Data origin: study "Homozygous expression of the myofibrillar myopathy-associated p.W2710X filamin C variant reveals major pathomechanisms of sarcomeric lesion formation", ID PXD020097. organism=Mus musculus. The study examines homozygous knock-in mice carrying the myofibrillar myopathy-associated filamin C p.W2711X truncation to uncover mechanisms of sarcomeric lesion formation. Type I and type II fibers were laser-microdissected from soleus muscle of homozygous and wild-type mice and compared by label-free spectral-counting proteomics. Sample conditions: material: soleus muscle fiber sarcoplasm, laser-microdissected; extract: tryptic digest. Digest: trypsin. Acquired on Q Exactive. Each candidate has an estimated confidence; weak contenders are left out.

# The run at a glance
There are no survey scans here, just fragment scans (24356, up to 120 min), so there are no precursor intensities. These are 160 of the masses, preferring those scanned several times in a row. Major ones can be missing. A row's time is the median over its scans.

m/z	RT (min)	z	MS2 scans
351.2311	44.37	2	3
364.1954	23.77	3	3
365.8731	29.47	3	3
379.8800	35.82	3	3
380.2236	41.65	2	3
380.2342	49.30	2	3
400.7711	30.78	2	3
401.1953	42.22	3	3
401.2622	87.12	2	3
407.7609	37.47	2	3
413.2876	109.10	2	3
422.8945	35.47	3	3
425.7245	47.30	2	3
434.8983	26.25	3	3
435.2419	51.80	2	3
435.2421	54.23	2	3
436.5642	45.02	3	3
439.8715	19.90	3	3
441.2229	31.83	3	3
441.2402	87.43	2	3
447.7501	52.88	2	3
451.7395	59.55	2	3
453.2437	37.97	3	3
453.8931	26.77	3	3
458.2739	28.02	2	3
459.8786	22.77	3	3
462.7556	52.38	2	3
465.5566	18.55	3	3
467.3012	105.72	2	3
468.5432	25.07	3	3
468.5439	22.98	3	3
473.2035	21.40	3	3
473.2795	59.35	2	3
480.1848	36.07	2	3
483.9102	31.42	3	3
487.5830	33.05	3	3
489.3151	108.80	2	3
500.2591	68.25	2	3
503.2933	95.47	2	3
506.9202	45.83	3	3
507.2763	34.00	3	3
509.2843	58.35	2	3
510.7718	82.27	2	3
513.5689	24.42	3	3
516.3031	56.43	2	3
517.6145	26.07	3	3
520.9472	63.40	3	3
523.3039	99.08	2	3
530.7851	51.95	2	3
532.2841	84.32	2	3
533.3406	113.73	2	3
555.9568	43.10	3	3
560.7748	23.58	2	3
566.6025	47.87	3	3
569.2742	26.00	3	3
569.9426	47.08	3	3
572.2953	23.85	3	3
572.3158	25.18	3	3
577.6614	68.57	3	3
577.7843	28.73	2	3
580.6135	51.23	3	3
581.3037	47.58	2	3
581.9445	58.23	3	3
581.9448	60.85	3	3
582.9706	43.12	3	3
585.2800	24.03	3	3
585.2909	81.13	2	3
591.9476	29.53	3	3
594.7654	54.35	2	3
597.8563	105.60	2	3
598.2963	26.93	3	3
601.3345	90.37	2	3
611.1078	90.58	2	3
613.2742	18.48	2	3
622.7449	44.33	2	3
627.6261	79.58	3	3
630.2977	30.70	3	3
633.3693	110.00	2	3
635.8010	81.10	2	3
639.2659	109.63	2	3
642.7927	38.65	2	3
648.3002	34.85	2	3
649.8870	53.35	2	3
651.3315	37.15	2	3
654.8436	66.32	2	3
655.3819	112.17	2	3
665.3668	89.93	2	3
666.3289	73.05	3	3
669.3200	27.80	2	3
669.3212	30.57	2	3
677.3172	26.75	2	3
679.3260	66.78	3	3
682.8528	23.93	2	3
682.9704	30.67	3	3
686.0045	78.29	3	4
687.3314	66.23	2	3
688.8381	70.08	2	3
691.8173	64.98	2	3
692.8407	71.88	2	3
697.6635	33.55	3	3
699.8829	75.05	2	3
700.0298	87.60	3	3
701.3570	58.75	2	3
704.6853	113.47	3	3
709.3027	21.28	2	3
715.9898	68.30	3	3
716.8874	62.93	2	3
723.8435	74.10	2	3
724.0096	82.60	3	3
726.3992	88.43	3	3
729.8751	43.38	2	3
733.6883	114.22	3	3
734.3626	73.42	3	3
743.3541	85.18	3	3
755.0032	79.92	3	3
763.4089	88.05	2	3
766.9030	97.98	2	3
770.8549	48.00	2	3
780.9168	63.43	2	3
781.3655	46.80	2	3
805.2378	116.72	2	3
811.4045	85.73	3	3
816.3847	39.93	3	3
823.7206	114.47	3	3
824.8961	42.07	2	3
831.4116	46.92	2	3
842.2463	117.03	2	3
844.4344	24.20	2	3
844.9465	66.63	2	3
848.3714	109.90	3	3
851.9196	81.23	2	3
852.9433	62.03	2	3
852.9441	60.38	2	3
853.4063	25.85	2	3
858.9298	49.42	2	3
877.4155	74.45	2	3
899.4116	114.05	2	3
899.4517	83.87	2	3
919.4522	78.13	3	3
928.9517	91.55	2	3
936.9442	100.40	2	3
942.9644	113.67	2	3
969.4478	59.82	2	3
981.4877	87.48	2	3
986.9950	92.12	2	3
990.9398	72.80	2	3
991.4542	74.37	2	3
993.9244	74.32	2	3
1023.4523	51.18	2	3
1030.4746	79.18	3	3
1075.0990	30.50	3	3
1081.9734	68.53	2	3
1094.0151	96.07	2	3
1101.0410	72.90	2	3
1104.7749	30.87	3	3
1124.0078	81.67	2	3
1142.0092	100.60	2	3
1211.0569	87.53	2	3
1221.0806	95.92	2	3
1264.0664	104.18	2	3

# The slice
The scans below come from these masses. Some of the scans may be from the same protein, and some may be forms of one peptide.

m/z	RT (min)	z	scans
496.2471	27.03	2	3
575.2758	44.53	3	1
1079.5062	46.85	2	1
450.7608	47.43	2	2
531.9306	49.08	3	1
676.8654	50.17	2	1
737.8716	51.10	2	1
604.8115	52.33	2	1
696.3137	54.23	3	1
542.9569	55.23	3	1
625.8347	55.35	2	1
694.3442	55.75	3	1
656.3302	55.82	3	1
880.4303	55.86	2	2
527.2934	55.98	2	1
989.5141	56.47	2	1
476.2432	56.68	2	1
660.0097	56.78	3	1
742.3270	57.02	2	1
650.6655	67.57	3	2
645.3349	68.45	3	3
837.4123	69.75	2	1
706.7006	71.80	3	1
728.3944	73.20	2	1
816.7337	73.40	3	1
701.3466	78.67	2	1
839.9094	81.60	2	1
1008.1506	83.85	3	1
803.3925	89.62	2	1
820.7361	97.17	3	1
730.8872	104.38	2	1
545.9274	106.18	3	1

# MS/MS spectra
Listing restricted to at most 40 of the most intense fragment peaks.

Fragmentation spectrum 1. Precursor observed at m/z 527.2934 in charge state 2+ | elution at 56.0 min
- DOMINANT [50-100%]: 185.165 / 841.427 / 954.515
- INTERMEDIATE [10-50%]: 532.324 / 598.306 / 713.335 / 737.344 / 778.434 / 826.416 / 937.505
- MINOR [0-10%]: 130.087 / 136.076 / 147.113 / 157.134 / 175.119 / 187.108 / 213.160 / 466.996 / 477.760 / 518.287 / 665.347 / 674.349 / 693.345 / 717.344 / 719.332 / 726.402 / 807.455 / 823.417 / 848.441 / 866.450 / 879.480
Fragment ions: {"175.119": "y(1)", "185.165": "a(2)", "213.160": "b(2)", "477.760": "y(8)^2+", "518.287": "precursor-H2O^2+", "713.335": "y(6)", "823.417": "y(7)-H2O", "841.427": "y(7)", "879.480": "b(8)", "954.515": "y(8)"}
Possible peptides:
#1 VLKAQSDHR - favoured
Protein: Ubiquitin carboxyl-terminal hydrolase 34 (Usp34, Q6ZQ93), if the peptide is right

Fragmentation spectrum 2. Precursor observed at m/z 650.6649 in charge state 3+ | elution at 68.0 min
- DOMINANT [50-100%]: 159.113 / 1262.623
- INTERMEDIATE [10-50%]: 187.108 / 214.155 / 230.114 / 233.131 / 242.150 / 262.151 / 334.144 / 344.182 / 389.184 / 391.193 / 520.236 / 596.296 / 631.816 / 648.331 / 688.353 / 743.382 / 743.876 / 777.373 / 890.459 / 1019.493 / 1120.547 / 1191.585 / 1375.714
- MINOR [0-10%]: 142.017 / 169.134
Fragment ions: {"159.113": "a(2)", "187.108": "b(2)", "214.155": "int LQ-CO", "242.150": "int LQ", "262.151": "y(2)", "334.144": "b(3)", "344.182": "int TEL", "389.184": "int M[Oxidation]LQ", "391.193": "y(3)", "520.236": "y(4)", "596.296": "y(10)^2+", "631.816": "y(11)^2+", "648.331": "y(5)", "688.353": "y(12)^2+", "743.382": "y(13)-H2O^2+", "743.876": "y(13)-NH3^2+", "777.373": "y(6)", "890.459": "y(7)", "1019.493": "y(8)", "1120.547": "y(9)", "1191.585": "y(10)", "1262.623": "y(11)", "1375.714": "y(12)"}
Possible peptides:
#1 SVM[Oxidation]LQIAATELEKEESR - secure
Protein: Troponin I, fast skeletal muscle (Tnni2, P13412)

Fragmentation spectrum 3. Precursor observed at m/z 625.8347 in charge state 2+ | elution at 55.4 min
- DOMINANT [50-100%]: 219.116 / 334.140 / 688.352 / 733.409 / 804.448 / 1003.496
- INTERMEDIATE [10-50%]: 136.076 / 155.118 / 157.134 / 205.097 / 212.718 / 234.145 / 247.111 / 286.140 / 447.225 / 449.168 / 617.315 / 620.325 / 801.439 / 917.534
Fragment ions: {"205.097": "b(2)", "234.145": "y(2)", "286.140": "int K[Formyl]E", "334.140": "b(3)", "447.225": "b(4)", "620.325": "y(5)", "733.409": "y(6)", "804.448": "y(7)", "917.534": "y(8)"}
Possible peptides:
#1 FGELALTK[Formyl]ESK - probable
Protein: Trifunctional enzyme subunit alpha, mitochondrial (Hadha, Q8BMS1)

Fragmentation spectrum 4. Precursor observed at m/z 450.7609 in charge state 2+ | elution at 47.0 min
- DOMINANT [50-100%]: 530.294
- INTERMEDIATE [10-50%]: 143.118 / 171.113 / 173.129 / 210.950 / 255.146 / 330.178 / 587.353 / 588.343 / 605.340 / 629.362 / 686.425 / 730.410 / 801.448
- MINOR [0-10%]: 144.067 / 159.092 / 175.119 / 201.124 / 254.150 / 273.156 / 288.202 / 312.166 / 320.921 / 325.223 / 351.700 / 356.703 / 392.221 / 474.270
Fragment ions: no assignments
Possible peptides: no confident match

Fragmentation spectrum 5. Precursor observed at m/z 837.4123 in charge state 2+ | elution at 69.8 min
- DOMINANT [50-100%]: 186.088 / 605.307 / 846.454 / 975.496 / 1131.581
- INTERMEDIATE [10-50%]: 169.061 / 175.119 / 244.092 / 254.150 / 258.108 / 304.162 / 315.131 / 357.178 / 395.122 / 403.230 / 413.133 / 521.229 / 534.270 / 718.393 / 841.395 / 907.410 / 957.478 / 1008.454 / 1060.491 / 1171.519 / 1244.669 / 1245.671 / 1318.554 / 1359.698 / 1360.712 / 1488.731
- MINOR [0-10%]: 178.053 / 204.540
Fragment ions: {"169.061": "b(2)-NH3", "175.119": "y(1)", "186.088": "b(2)", "258.108": "int QE", "304.162": "y(2)", "315.131": "b(3)", "403.230": "y(3)", "413.133": "b(4)-NH3", "534.270": "y(4)", "605.307": "y(5)", "718.393": "y(6)", "846.454": "y(7)", "957.478": "y(8)-H2O", "975.496": "y(8)", "1131.581": "y(9)", "1244.669": "y(10)", "1245.671": "y(10) 13C", "1359.698": "y(11)", "1360.712": "y(11) 13C", "1488.731": "y(12)"}
Possible peptides:
#1 GQEDLK[Formyl]EQLAMVER - probable
Protein: Myosin-2 (Myh2, G3UW82) (or a close relative)

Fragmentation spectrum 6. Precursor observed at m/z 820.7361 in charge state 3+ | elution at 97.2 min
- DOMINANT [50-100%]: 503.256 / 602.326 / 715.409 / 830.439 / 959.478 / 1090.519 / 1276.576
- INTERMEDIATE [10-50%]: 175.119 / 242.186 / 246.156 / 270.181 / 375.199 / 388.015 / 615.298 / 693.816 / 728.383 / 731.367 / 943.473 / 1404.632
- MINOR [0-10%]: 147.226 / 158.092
Fragment ions: {"158.092": "y(1)-NH3", "175.119": "y(1)", "242.186": "a(2)", "246.156": "y(2)", "270.181": "b(2)", "375.199": "y(3)", "503.256": "y(4)", "602.326": "y(5)", "615.298": "b(5)", "693.816": "y(12)-H2O^2+", "715.409": "y(6)", "728.383": "b(6)", "830.439": "y(7)", "943.473": "b(8)", "959.478": "y(8)", "1090.519": "y(9)", "1276.576": "y(11)", "1404.632": "y(12)"}
Possible peptides:
#1 [Formyl]-KLETDISQIQGEMEDIVQEAR - uncertain
#2 K[Formyl]LETDISQIQGEMEDIVQEAR - outside chance
Protein: Myosin-2 (Myh2, G3UW82) (or a close relative)

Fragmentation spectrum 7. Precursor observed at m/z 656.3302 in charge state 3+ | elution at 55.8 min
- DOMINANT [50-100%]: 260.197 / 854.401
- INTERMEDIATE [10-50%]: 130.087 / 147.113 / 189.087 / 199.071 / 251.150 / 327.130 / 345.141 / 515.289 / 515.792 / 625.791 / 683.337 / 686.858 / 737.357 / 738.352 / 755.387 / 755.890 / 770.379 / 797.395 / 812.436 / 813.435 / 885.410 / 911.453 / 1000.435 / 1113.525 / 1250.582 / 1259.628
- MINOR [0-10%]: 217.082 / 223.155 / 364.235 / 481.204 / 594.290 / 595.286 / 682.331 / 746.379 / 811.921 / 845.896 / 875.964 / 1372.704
Fragment ions: {"130.087": "y(1)-NH3", "147.113": "y(1)", "189.087": "a(2)", "199.071": "b(2)-H2O", "217.082": "b(2)", "223.155": "int LH-CO", "251.150": "int LH", "260.197": "y(2)", "327.130": "b(3)-H2O", "345.141": "b(3)", "364.235": "int LHL", "481.204": "int HLDD", "515.289": "y(9)^2+", "515.792": "y(9)^2+ 13C", "595.286": "b(5)", "686.858": "y(12)^2+", "746.379": "y(13)-H2O^2+", "755.387": "y(13)^2+", "755.890": "y(13)^2+ 13C", "845.896": "b(15)-NH3^2+", "854.401": "b(15)^2+", "875.964": "y(15)^2+", "1259.628": "y(11)", "1372.704": "y(12)"}
Possible peptides:
#1 DTQLHLDDALRGQEDLK - secure
Protein: Myosin-2 (Myh2, G3UW82) (or a close relative)

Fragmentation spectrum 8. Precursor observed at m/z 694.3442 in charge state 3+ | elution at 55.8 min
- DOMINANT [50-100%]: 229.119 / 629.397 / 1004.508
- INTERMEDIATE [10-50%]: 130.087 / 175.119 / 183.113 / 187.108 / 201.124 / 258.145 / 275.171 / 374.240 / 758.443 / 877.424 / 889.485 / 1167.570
Fragment ions: {"130.087": "y(1)-NH3", "201.124": "a(2)", "229.119": "b(2)", "258.145": "y(2)-NH3", "275.171": "y(2)", "374.240": "y(3)", "629.397": "y(5)", "758.443": "y(6)", "877.424": "y(14)^2+", "889.485": "y(7)", "1004.508": "y(8)", "1167.570": "y(9)"}
Possible peptides:
#1 IDVAEEEKYDMEVK[Formyl]VQK - probable
Protein: Troponin I, fast skeletal muscle (Tnni2, P13412)

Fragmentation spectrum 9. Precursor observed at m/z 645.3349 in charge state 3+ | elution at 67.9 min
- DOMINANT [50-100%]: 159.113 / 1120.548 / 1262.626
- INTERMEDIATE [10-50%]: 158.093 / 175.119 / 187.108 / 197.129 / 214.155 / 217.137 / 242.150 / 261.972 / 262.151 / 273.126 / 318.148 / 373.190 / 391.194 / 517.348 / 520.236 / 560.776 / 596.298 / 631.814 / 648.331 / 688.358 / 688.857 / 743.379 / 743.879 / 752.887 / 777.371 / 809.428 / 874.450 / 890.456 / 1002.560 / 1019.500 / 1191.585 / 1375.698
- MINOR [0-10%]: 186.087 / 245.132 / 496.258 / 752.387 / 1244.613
Compared with scan 2, this peptide measures about 15.99 Da lighter. Recurring here: that scan's y(8), y(9), y(10), y(10)^2+, y(11), y(11)^2+, y(12) and y(12)^2+. Moved by the same mass: that scan's b(3) to 318.148.
Fragment ions: {"158.093": "y(1)-NH3", "159.113": "a(2)", "175.119": "y(1)", "187.108": "b(2)", "214.155": "int LQ-CO", "217.137": "int ML-CO", "242.150": "int LQ", "245.132": "int ML", "262.151": "y(2)", "318.148": "b(3)", "373.190": "int MLQ", "391.194": "y(3)", "520.236": "y(4)", "560.776": "y(9)^2+", "596.298": "y(10)^2+", "631.814": "y(11)^2+", "648.331": "y(5)", "688.358": "y(12)^2+", "688.857": "y(12)^2+ 13C", "743.379": "y(13)-H2O^2+", "743.879": "y(13)-NH3^2+", "752.387": "y(13)^2+", "777.371": "y(6)", "874.450": "y(15)^2+", "890.456": "y(7)", "1019.500": "y(8)", "1120.548": "y(9)", "1191.585": "y(10)", "1244.613": "y(11)-H2O", "1262.626": "y(11)", "1375.698": "y(12)"}
Possible peptides:
#1 SVMLQIAATELEKEESR - secure
Protein: Troponin I, fast skeletal muscle (Tnni2, P13412)

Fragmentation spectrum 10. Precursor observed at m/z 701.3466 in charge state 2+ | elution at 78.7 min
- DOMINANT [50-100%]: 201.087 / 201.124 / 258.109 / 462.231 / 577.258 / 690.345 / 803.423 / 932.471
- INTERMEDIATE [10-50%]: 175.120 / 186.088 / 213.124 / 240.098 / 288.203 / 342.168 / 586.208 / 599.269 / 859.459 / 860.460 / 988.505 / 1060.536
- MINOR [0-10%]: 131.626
Fragment ions: {"175.120": "y(1)", "201.087": "int AE", "213.124": "b(2)", "240.098": "int EQ-H2O", "258.109": "int EQ", "342.168": "b(3)", "462.231": "y(4)", "577.258": "y(5)", "599.269": "b(5)", "690.345": "y(6)", "803.423": "y(7)", "932.471": "y(8)", "1060.536": "y(9)"}
Possible peptides:
#1 [Formyl]-IAEQELLDASER - probable
Protein: Myosin-2 (Myh2, G3UW82) (or a close relative)

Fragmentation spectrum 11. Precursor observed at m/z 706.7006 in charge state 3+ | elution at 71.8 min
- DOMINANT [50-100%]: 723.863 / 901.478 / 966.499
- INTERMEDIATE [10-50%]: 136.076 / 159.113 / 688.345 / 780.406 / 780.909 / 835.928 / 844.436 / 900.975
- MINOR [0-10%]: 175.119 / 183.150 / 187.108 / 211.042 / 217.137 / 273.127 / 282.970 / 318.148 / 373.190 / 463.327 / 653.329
Fragment ions: {"159.113": "a(2)", "175.119": "y(1)", "187.108": "b(2)", "318.148": "b(3)", "373.190": "int MLQ", "688.345": "y(11)^2+", "723.863": "y(12)^2+", "780.406": "y(13)^2+", "780.909": "y(13)^2+ 13C", "835.928": "y(14)-NH3^2+", "844.436": "y(14)^2+", "900.975": "y(15)^2+", "901.478": "y(15)^2+ 13C", "966.499": "y(16)^2+"}
Possible peptides:
#1 SVMLQIAATELEK[Formyl]EESRR - outside chance
#2 SVMLQIAAT[Formyl]ELEKEESRR - outside chance
#3 SVMLQIAATELEKEES[Formyl]RR - outside chance
Protein: Troponin I, fast skeletal muscle (Tnni2, P13412), if the peptide is right

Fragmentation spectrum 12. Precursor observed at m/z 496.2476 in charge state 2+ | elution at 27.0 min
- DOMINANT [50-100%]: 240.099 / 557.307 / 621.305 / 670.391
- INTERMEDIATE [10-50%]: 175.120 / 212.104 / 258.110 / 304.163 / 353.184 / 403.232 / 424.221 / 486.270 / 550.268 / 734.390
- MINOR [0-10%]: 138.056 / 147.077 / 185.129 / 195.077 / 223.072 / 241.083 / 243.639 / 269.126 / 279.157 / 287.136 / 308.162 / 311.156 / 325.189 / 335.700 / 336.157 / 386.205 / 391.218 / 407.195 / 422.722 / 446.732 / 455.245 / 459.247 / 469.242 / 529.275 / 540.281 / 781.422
Against scan 5, the neutral mass is about 682.33 Da lighter. Recurring here: scan 5's y(1), y(2) and y(3).
Fragment ions: {"175.120": "y(1)", "185.129": "int LA", "240.099": "b(2)-H2O", "241.083": "b(2)-NH3", "258.110": "b(2)", "279.157": "y(5)-CH4SO^2+", "287.136": "y(2)-NH3", "304.163": "y(2)", "311.156": "y(5)^2+", "353.184": "b(3)-H2O", "386.205": "y(3)-NH3", "403.232": "y(3)", "422.722": "y(7)-H2O^2+", "424.221": "b(4)-H2O", "486.270": "y(4)-CH4SO", "550.268": "y(4)", "557.307": "y(5)-CH4SO", "621.305": "y(5)", "670.391": "y(6)-CH4SO", "734.390": "y(6)"}
Possible peptides:
#1 EQLAM[Oxidation]VER - secure
Protein: Myosin-2 (Myh2, G3UW82) (or a close relative)

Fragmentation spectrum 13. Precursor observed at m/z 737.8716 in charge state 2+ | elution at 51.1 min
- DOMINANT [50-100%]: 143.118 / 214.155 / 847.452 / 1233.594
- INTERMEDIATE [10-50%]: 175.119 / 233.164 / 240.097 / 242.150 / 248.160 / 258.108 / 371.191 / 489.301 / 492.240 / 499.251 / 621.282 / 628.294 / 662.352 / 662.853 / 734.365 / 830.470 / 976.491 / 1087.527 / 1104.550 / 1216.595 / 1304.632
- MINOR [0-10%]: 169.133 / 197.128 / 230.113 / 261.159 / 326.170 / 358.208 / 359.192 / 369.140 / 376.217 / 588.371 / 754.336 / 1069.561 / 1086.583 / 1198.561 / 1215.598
Fragment ions: {"175.119": "y(1)", "214.155": "a(2)", "230.113": "int QE-CO", "240.097": "int QE-H2O", "242.150": "b(2)", "258.108": "int QE", "371.191": "b(3)", "499.251": "b(4)", "628.294": "b(5)", "847.452": "y(6)", "976.491": "y(7)", "1087.527": "y(8)-NH3", "1104.550": "y(8)", "1215.598": "y(9)-H2O", "1233.594": "y(9)"}
Possible peptides:
#1 LQEQEKERQMR - uncertain
Protein: Hepatocyte growth factor-regulated tyrosine kinase substrate (Hgs, Q99LI8), if the peptide is right

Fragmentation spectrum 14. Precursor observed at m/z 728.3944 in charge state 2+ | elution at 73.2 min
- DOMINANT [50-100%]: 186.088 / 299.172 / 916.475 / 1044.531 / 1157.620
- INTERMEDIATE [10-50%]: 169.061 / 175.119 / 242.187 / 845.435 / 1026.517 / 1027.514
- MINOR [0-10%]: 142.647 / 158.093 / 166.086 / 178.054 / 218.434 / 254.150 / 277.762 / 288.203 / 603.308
Fragment ions: {"158.093": "a(2)", "169.061": "b(2)-NH3", "175.119": "y(1)", "186.088": "b(2)", "288.203": "y(2)", "299.172": "b(3)", "603.308": "y(4)", "845.435": "y(6)", "916.475": "y(7)", "1026.517": "y(8)-H2O", "1027.514": "y(8)-NH3", "1044.531": "y(8)", "1157.620": "y(9)"}
Possible peptides:
#1 ANLLQAEIE[Carbamidomethyl]ELR - outside chance
#2 ANLLQAEIEE[Carbamidomethyl]LR - outside chance
Protein: Myosin-2 (Myh2, G3UW82) (or a close relative), if the peptide is right

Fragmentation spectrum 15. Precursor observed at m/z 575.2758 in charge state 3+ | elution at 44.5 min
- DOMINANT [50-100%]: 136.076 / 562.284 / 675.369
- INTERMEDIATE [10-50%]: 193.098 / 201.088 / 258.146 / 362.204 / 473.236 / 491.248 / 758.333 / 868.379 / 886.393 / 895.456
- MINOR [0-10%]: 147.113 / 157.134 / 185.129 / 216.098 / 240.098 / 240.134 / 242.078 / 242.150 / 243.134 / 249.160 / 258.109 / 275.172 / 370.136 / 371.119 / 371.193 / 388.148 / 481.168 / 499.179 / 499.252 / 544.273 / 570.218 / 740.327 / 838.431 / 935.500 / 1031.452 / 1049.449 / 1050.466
Fragment ions: {"136.076": "imm(Y)", "147.113": "y(1)", "157.134": "int LA-CO", "185.129": "int LA", "201.088": "int AE", "216.098": "int SQ", "240.098": "int EQ-H2O", "242.150": "b(3)", "243.134": "int LE", "258.109": "int EQ", "258.146": "y(2)-NH3", "275.172": "y(2)", "362.204": "y(3)", "371.193": "b(4)", "388.148": "int QGSD", "473.236": "y(4)-H2O", "491.248": "y(4)", "499.252": "b(5)", "544.273": "y(5)-H2O", "562.284": "y(5)", "675.369": "y(6)", "740.327": "b(8)-H2O", "758.333": "b(8)", "838.431": "y(7)", "868.379": "b(10)-H2O", "886.393": "b(10)", "895.456": "y(8)", "1031.452": "b(11)-H2O", "1049.449": "b(11)"}
Possible peptides:
#1 AGLEQGSDAGYLAESQK - secure
Protein: Trifunctional enzyme subunit alpha, mitochondrial (Hadha, Q8BMS1)

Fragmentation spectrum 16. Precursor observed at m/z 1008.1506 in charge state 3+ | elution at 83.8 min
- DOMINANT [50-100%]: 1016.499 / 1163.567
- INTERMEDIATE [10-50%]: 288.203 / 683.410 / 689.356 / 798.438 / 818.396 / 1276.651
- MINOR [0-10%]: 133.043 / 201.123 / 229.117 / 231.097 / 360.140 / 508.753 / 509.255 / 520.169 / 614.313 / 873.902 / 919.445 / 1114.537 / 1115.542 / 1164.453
Fragment ions: {"133.043": "imm(C(cam))", "201.123": "a(2)", "229.117": "b(2)", "231.097": "int TE", "288.203": "y(2)", "360.140": "int TEE", "508.753": "y(10)^2+", "520.169": "int C[Carbamidomethyl]TEE", "614.313": "b(11)^2+", "683.410": "b(6)", "689.356": "y(7)", "798.438": "b(7)", "818.396": "y(8)", "873.902": "b(15)^2+", "919.445": "y(9)", "1016.499": "y(10)", "1114.537": "b(10)", "1115.542": "b(10) 13C", "1163.567": "y(11)", "1276.651": "y(12)"}
Possible peptides:
#1 DLLNKVDSDNLC[Carbamidomethyl]TEEIFPTEGAGTDLR - probable
Protein: NADH-ubiquinone oxidoreductase 75 kDa subunit, mitochondrial (Ndufs1, Q91VD9)

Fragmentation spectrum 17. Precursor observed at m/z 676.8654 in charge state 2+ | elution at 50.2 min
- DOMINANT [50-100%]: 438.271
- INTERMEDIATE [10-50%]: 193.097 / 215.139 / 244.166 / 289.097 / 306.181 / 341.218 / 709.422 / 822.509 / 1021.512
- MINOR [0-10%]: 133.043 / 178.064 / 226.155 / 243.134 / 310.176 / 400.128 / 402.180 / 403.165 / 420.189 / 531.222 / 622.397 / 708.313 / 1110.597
Fragment ions: {"133.043": "imm(C(cam))", "215.139": "a(2)", "226.155": "y(2)-H2O", "243.134": "b(2)", "244.166": "y(2)", "289.097": "int C[Carbamidomethyl]Q", "341.218": "y(3)", "402.180": "int C[Carbamidomethyl]QI", "403.165": "b(3)", "438.271": "y(4)", "531.222": "b(4)", "622.397": "y(6)", "709.422": "y(7)", "822.509": "y(8)", "1110.597": "y(10)"}
Possible peptides:
#1 LEC[Carbamidomethyl]QISAIPPPK - secure
Protein: Myotilin (Myot, Q9JIF9)

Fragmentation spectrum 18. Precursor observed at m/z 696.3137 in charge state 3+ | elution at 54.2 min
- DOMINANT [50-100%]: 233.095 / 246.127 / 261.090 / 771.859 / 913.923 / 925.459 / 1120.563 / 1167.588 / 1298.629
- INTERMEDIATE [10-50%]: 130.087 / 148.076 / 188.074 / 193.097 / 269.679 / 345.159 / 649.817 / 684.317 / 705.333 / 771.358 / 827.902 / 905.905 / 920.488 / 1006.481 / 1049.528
Fragment ions: {"233.095": "a(2)", "261.090": "b(2)", "649.817": "y(10)^2+", "684.317": "y(5)", "705.333": "y(11)-H2O^2+", "771.358": "y(12)^2+", "827.902": "y(13)^2+", "913.923": "y(15)^2+", "925.459": "y(7)", "1167.588": "y(9)", "1298.629": "y(10)"}
Possible peptides:
#1 MEGDLNEMEIQLNH[Carbamidomethyl]SNR - outside chance
Protein: Myosin-2 (Myh2, G3UW82) (or a close relative), if the peptide is right

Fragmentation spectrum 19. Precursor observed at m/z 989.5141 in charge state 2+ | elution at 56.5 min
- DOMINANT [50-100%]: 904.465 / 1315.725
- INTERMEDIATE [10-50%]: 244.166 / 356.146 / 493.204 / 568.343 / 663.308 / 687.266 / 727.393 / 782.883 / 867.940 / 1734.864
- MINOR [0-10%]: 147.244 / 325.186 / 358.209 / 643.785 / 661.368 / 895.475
Fragment ions: {"244.166": "y(2)", "325.186": "int PLN", "356.146": "int PEE", "358.209": "y(3)", "493.204": "int PEEH", "568.343": "y(5)", "663.308": "b(6)", "867.940": "b(16)^2+", "904.465": "y(16)^2+", "1315.725": "y(12)", "1734.864": "b(16)"}
Possible peptides:
#1 VAPEEHPVLLTEAPLNPK with an aluminium ion in place of three protons (+23.958 Da) (unlocalised) - uncertain
Protein: Actin, cytoplasmic 2 (Actg1, P63260) (or a close relative), if the peptide is right

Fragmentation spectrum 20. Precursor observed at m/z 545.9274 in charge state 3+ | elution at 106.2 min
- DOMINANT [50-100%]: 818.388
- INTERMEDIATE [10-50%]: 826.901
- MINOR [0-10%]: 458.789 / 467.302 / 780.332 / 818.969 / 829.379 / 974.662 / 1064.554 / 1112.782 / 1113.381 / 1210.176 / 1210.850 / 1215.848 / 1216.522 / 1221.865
Fragment ions: no assignments
Possible peptides: no peptide assigned

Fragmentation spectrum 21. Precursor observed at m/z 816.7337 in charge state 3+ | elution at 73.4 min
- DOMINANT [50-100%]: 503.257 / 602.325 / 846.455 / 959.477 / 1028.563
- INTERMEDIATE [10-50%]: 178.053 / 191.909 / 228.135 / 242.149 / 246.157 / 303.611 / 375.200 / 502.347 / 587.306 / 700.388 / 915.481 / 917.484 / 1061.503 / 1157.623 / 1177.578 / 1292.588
Fragment ions: {"228.135": "int VQ", "242.149": "int QI", "246.157": "y(2)", "375.200": "y(3)", "503.257": "y(4)", "587.306": "b(5)", "602.325": "y(5)", "700.388": "b(6)", "915.481": "b(8)", "959.477": "y(8)", "1028.563": "b(9)", "1292.588": "y(11)"}
Possible peptides:
#1 KLETDISQIQGEM[Oxidation]EDIVQEAR - secure
Protein: Myosin-2 (Myh2, G3UW82) (or a close relative)

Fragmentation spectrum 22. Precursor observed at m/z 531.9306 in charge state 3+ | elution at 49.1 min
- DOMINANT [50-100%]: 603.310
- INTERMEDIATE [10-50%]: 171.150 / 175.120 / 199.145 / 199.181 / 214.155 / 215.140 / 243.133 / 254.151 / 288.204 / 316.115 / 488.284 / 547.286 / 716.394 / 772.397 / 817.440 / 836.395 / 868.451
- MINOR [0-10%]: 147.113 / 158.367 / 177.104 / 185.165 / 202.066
Fragment ions: {"171.150": "a(2)", "175.120": "y(1)", "199.145": "b(2)", "215.140": "int TL", "243.133": "int EI", "288.204": "y(2)", "316.115": "int DAE", "488.284": "y(4)", "603.310": "y(5)", "716.394": "y(6)", "817.440": "y(7)"}
Possible peptides:
#1 VVESM[Oxidation]QSTLDAEIR - secure
Protein: Myosin-2 (Myh2, G3UW82) (or a close relative)

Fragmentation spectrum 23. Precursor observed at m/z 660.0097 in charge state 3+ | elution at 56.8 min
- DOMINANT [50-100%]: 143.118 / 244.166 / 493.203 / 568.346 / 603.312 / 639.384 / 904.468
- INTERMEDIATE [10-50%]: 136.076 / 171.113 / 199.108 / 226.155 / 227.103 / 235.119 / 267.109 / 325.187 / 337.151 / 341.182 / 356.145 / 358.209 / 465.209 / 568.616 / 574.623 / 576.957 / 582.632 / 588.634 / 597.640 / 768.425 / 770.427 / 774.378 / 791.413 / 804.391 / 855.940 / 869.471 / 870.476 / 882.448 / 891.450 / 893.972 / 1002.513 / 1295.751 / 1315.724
Fragment ions: {"143.118": "a(2)", "171.113": "b(2)", "199.108": "int PE-CO", "226.155": "y(2)-H2O", "227.103": "int PE", "235.119": "int HP", "244.166": "y(2)", "325.187": "int PLN", "341.182": "y(3)-NH3", "358.209": "y(3)", "568.346": "y(5)", "603.312": "y(16)^3+", "639.384": "y(6)", "768.425": "y(7)", "791.413": "y(14)^2+", "855.940": "y(15)^2+", "869.471": "y(8)", "870.476": "y(8) 13C", "904.468": "y(16)^2+"}
Possible peptides:
#1 VAPEEHPVLLTEAPLNPK and an aluminium ion in place of three protons (+23.958 Da), position not fixed by the fragments - probable
Protein: Actin, cytoplasmic 2 (Actg1, P63260) (or a close relative)

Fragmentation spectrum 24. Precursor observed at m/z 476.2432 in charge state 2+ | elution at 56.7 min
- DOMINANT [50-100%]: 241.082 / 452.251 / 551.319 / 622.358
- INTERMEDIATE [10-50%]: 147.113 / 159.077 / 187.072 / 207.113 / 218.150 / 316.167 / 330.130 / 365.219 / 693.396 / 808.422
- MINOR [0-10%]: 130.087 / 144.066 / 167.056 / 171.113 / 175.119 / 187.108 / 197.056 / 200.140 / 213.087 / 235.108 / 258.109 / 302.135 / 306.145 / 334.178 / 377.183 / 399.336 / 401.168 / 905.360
Fragment ions: {"130.087": "y(1)-NH3", "144.066": "b(1)", "147.113": "y(1)", "159.077": "int DA-CO", "171.113": "int AV", "187.072": "int DA", "187.108": "int VS", "200.140": "y(2)-H2O", "207.113": "int SF-CO", "218.150": "y(2)", "235.108": "int SF", "241.082": "b(2)-H2O", "258.109": "int DAA", "302.135": "a(3)", "306.145": "int SFA", "316.167": "int VSF-H2O", "330.130": "b(3)", "334.178": "int VSF", "365.219": "y(3)", "401.168": "b(4)", "452.251": "y(4)", "551.319": "y(5)", "622.358": "y(6)", "693.396": "y(7)", "808.422": "y(8)"}
Possible peptides:
#1 [Acetyl]-TDAAVSFAK - secure
Protein: ADP/ATP translocase 2 (Slc25a5, P51881)

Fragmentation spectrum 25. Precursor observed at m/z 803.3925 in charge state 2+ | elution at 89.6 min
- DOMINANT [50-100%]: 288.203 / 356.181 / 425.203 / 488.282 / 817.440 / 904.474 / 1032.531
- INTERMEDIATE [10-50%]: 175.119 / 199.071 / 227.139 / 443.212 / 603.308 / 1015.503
Relative to scan 22, this peptide measures about 12.00 Da heavier. Shared peaks include that scan's y(1), y(2), y(4), y(5) and y(7).
Fragment ions: {"175.119": "y(1)", "227.139": "b(2)", "288.203": "y(2)", "356.181": "b(3)", "425.203": "b(4)-H2O", "443.212": "b(4)", "488.282": "y(4)", "603.308": "y(5)", "817.440": "y(7)", "904.474": "y(8)", "1015.503": "y(9)-NH3", "1032.531": "y(9)"}
Possible peptides:
#1 [Formyl]-VVESMQSTLDAEIR - probable
Protein: Myosin-2 (Myh2, G3UW82) (or a close relative)

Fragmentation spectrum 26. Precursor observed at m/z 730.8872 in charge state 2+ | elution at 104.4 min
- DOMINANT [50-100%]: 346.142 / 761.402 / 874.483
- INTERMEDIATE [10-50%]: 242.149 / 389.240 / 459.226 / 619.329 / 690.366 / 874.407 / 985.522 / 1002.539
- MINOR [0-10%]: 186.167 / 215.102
Fragment ions: {"215.102": "b(2)", "242.149": "int LQ", "346.142": "b(3)", "389.240": "y(3)", "459.226": "b(4)", "619.329": "y(5)", "690.366": "y(6)", "761.402": "y(7)", "874.483": "y(8)", "985.522": "y(9)-NH3", "1002.539": "y(9)"}
Possible peptides:
#1 [Formyl]-SVMLQIAATELEK - probable
Protein: Troponin I, fast skeletal muscle (Tnni2, P13412)

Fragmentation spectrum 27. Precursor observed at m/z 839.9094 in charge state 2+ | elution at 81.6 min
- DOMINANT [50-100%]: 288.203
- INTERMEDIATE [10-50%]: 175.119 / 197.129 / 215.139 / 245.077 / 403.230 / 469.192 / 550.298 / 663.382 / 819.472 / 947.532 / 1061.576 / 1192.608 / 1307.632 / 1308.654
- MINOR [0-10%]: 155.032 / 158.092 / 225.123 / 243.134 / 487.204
Fragment ions: {"158.092": "y(1)-NH3", "175.119": "y(1)", "215.139": "a(2)", "225.123": "b(2)-H2O", "243.134": "b(2)", "245.077": "int ED", "288.203": "y(2)", "403.230": "y(3)", "469.192": "b(4)-H2O", "487.204": "b(4)", "550.298": "y(4)", "663.382": "y(5)", "819.472": "y(6)", "947.532": "y(7)", "1061.576": "y(8)", "1192.608": "y(9)", "1307.632": "y(10)"}
Possible peptides:
#1 ELEDMNQK[Formyl]LFDLR - probable
Protein: Troponin I, fast skeletal muscle (Tnni2, P13412)

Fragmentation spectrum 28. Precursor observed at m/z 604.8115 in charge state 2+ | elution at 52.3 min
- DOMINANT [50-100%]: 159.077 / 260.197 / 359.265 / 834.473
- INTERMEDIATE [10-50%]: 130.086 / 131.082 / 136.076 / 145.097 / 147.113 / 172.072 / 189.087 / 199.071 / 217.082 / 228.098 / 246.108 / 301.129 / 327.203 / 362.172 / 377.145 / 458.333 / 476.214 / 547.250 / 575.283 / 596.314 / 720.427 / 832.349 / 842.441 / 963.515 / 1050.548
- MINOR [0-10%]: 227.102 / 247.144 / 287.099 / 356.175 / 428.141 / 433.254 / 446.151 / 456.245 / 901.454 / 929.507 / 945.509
Fragment ions: {"130.086": "y(1)-NH3", "131.082": "a(2)", "147.113": "y(1)", "159.077": "b(2)", "189.087": "int SE-CO", "199.071": "int SE-H2O", "217.082": "int SE", "228.098": "b(3)-H2O", "246.108": "b(3)", "247.144": "int FV", "260.197": "y(2)", "359.265": "y(3)", "362.172": "int DFV", "377.145": "int NDF", "446.151": "int SEND", "458.333": "y(4)", "476.214": "int NDFV", "720.427": "y(6)", "832.349": "b(8)-H2O", "834.473": "y(7)", "945.509": "y(8)-H2O", "963.515": "y(8)", "1050.548": "y(9)"}
Possible peptides:
#1 TGSENDFVVLK - secure

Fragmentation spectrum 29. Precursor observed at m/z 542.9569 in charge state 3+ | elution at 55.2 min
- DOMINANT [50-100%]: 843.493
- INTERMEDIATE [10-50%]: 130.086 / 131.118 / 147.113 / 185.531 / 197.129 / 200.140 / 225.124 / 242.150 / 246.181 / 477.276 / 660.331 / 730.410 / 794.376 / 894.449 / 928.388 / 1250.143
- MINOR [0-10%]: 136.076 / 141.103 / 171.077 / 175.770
Fragment ions: no assignments
Possible peptides: no confident match

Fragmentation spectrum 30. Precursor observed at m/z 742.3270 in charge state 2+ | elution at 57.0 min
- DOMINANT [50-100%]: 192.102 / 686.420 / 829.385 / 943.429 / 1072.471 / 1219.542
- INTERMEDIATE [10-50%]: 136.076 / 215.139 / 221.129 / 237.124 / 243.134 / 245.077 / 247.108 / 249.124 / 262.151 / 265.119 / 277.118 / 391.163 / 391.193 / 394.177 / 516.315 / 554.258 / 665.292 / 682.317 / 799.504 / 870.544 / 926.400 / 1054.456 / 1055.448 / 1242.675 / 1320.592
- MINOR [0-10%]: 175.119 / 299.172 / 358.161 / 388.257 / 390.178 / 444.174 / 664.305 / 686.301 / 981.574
Fragment ions: {"136.076": "imm(Y)", "175.119": "y(1)", "221.129": "int TF-CO", "237.124": "a(2)", "247.108": "b(2)-H2O", "249.124": "int TF", "262.151": "y(2)", "265.119": "b(2)", "277.118": "int FE", "390.178": "int NFQ", "391.163": "int FEN", "391.193": "y(3)", "394.177": "b(3)-H2O", "554.258": "y(4)", "664.305": "y(5)-H2O", "665.292": "y(5)-NH3", "682.317": "y(5)", "829.385": "y(6)", "926.400": "y(7)-NH3", "943.429": "y(7)", "1054.456": "y(8)-H2O", "1055.448": "y(8)-NH3", "1072.471": "y(8)", "1219.542": "y(9)", "1320.592": "y(10)"}
Possible peptides:
#1 YTFENFQYESR - secure
Protein: Myozenin-2 (Myoz2, Q9JJW5)

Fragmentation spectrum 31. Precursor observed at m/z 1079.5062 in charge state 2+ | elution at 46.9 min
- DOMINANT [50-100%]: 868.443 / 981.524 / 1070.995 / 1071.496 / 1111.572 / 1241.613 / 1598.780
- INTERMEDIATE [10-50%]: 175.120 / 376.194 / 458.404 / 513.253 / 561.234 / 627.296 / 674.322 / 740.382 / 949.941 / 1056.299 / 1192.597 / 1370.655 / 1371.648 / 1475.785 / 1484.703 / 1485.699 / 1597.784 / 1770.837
Fragment ions: {"175.120": "y(1)", "376.194": "y(3)", "513.253": "y(4)", "561.234": "b(5)", "627.296": "y(5)", "674.322": "b(6)", "740.382": "y(6)", "868.443": "y(7)", "949.941": "y(16)^2+", "981.524": "y(8)", "1070.995": "precursor-NH3^2+", "1071.496": "precursor-NH3^2+ 13C", "1241.613": "y(10)", "1370.655": "y(11)", "1371.648": "y(11) 13C", "1484.703": "y(12)", "1485.699": "y(12) 13C", "1597.784": "y(13)", "1598.780": "y(13) 13C"}
Possible peptides:
#1 KMEGDLNEMEIQLNHSNR - secure
Protein: Myosin-2 (Myh2, G3UW82) (or a close relative)

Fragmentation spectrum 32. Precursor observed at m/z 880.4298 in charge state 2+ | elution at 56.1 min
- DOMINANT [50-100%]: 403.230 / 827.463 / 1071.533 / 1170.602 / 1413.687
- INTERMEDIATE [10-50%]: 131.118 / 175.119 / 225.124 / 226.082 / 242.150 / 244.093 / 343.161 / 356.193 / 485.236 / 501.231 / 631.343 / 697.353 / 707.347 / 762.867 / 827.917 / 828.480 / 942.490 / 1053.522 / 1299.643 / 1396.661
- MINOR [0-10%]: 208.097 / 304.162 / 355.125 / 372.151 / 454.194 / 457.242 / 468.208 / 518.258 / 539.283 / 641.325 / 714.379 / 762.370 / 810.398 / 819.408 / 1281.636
Fragment ions: no assignments
Possible peptides: unknown

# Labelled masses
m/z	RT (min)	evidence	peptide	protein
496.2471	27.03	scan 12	EQLAM[Oxidation]VER	Myh2 (or a close relative)
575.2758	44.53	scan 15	AGLEQGSDAGYLAESQK	Hadha
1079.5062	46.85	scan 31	KMEGDLNEMEIQLNHSNR	Myh2 (or a close relative)
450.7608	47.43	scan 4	unlabelled	-
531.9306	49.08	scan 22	VVESM[Oxidation]QSTLDAEIR	Myh2 (or a close relative)
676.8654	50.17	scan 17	LEC[Carbamidomethyl]QISAIPPPK	Myot
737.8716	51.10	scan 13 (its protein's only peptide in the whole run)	LQEQEKERQMR (uncertain)	Hgs, if the peptide is right (rests on one peptide)
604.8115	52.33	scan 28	TGSENDFVVLK	-
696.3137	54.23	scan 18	MEGDLNEMEIQLNH[Carbamidomethyl]SNR (only a guess)	Myh2 (or a close relative), if the peptide is right
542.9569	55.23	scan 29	unlabelled	-
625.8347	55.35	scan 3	FGELALTK[Formyl]ESK	Hadha
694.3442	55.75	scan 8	IDVAEEEKYDMEVK[Formyl]VQK	Tnni2
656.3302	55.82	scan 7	DTQLHLDDALRGQEDLK	Myh2 (or a close relative)
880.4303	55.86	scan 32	unlabelled	-
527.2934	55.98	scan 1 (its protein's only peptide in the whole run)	VLKAQSDHR (uncertain)	Usp34, if the peptide is right (rests on one peptide)
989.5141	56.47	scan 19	VAPEEHPVLLTEAPLNPK, carrying an aluminium ion in place of three protons (+23.958 Da) at an undetermined site (only a guess)	Actg1 (or a close relative), if the peptide is right
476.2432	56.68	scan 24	[Acetyl]-TDAAVSFAK	Slc25a5
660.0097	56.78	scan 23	VAPEEHPVLLTEAPLNPK plus an aluminium ion in place of three protons (+23.958 Da), site not determined	Actg1 (or a close relative)
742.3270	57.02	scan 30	YTFENFQYESR	Myoz2
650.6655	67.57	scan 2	SVM[Oxidation]LQIAATELEKEESR	Tnni2
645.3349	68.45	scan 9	SVMLQIAATELEKEESR	Tnni2
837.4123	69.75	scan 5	GQEDLK[Formyl]EQLAMVER	Myh2 (or a close relative)
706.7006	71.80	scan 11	SVMLQIAATELEK[Formyl]EESRR (only a guess)	Tnni2, if the peptide is right
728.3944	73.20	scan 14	ANLLQAEIE[Carbamidomethyl]ELR (only a guess)	Myh2 (or a close relative), if the peptide is right
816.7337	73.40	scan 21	KLETDISQIQGEM[Oxidation]EDIVQEAR	Myh2 (or a close relative)
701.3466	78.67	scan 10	[Formyl]-IAEQELLDASER	Myh2 (or a close relative)
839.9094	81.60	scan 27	ELEDMNQK[Formyl]LFDLR	Tnni2
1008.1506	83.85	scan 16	DLLNKVDSDNLC[Carbamidomethyl]TEEIFPTEGAGTDLR	Ndufs1
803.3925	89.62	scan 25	[Formyl]-VVESMQSTLDAEIR	Myh2 (or a close relative)
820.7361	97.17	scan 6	[Formyl]-KLETDISQIQGEMEDIVQEAR (site uncertain)	Myh2 (or a close relative)
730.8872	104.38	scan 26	[Formyl]-SVMLQIAATELEK	Tnni2
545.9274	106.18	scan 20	unlabelled	-

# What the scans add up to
- Scans 2, 8, 9, 26 and 27: 4 peptides of Troponin I, fast skeletal muscle (Tnni2, P13412). These scans cover residues 20-36, 72-88 and 92-104 of its 182 residues. Scan 11 may belong here too.
- Scans 3 and 15: 2 peptides of Trifunctional enzyme subunit alpha, mitochondrial (Hadha, Q8BMS1). These scans cover residues 310-337 of its 763 residues.
- Scans 5, 6, 7, 10, 12, 21, 22, 25 and 31: 7 peptides of Myosin-2 (Myh2, G3UW82). These scans cover residues 1600-1613, 1624-1641, 1659-1683, 1708-1719 and 1736-1756 of its 1942 residues. Each could also come from a close relative. Scans 14 and 18 may belong here too.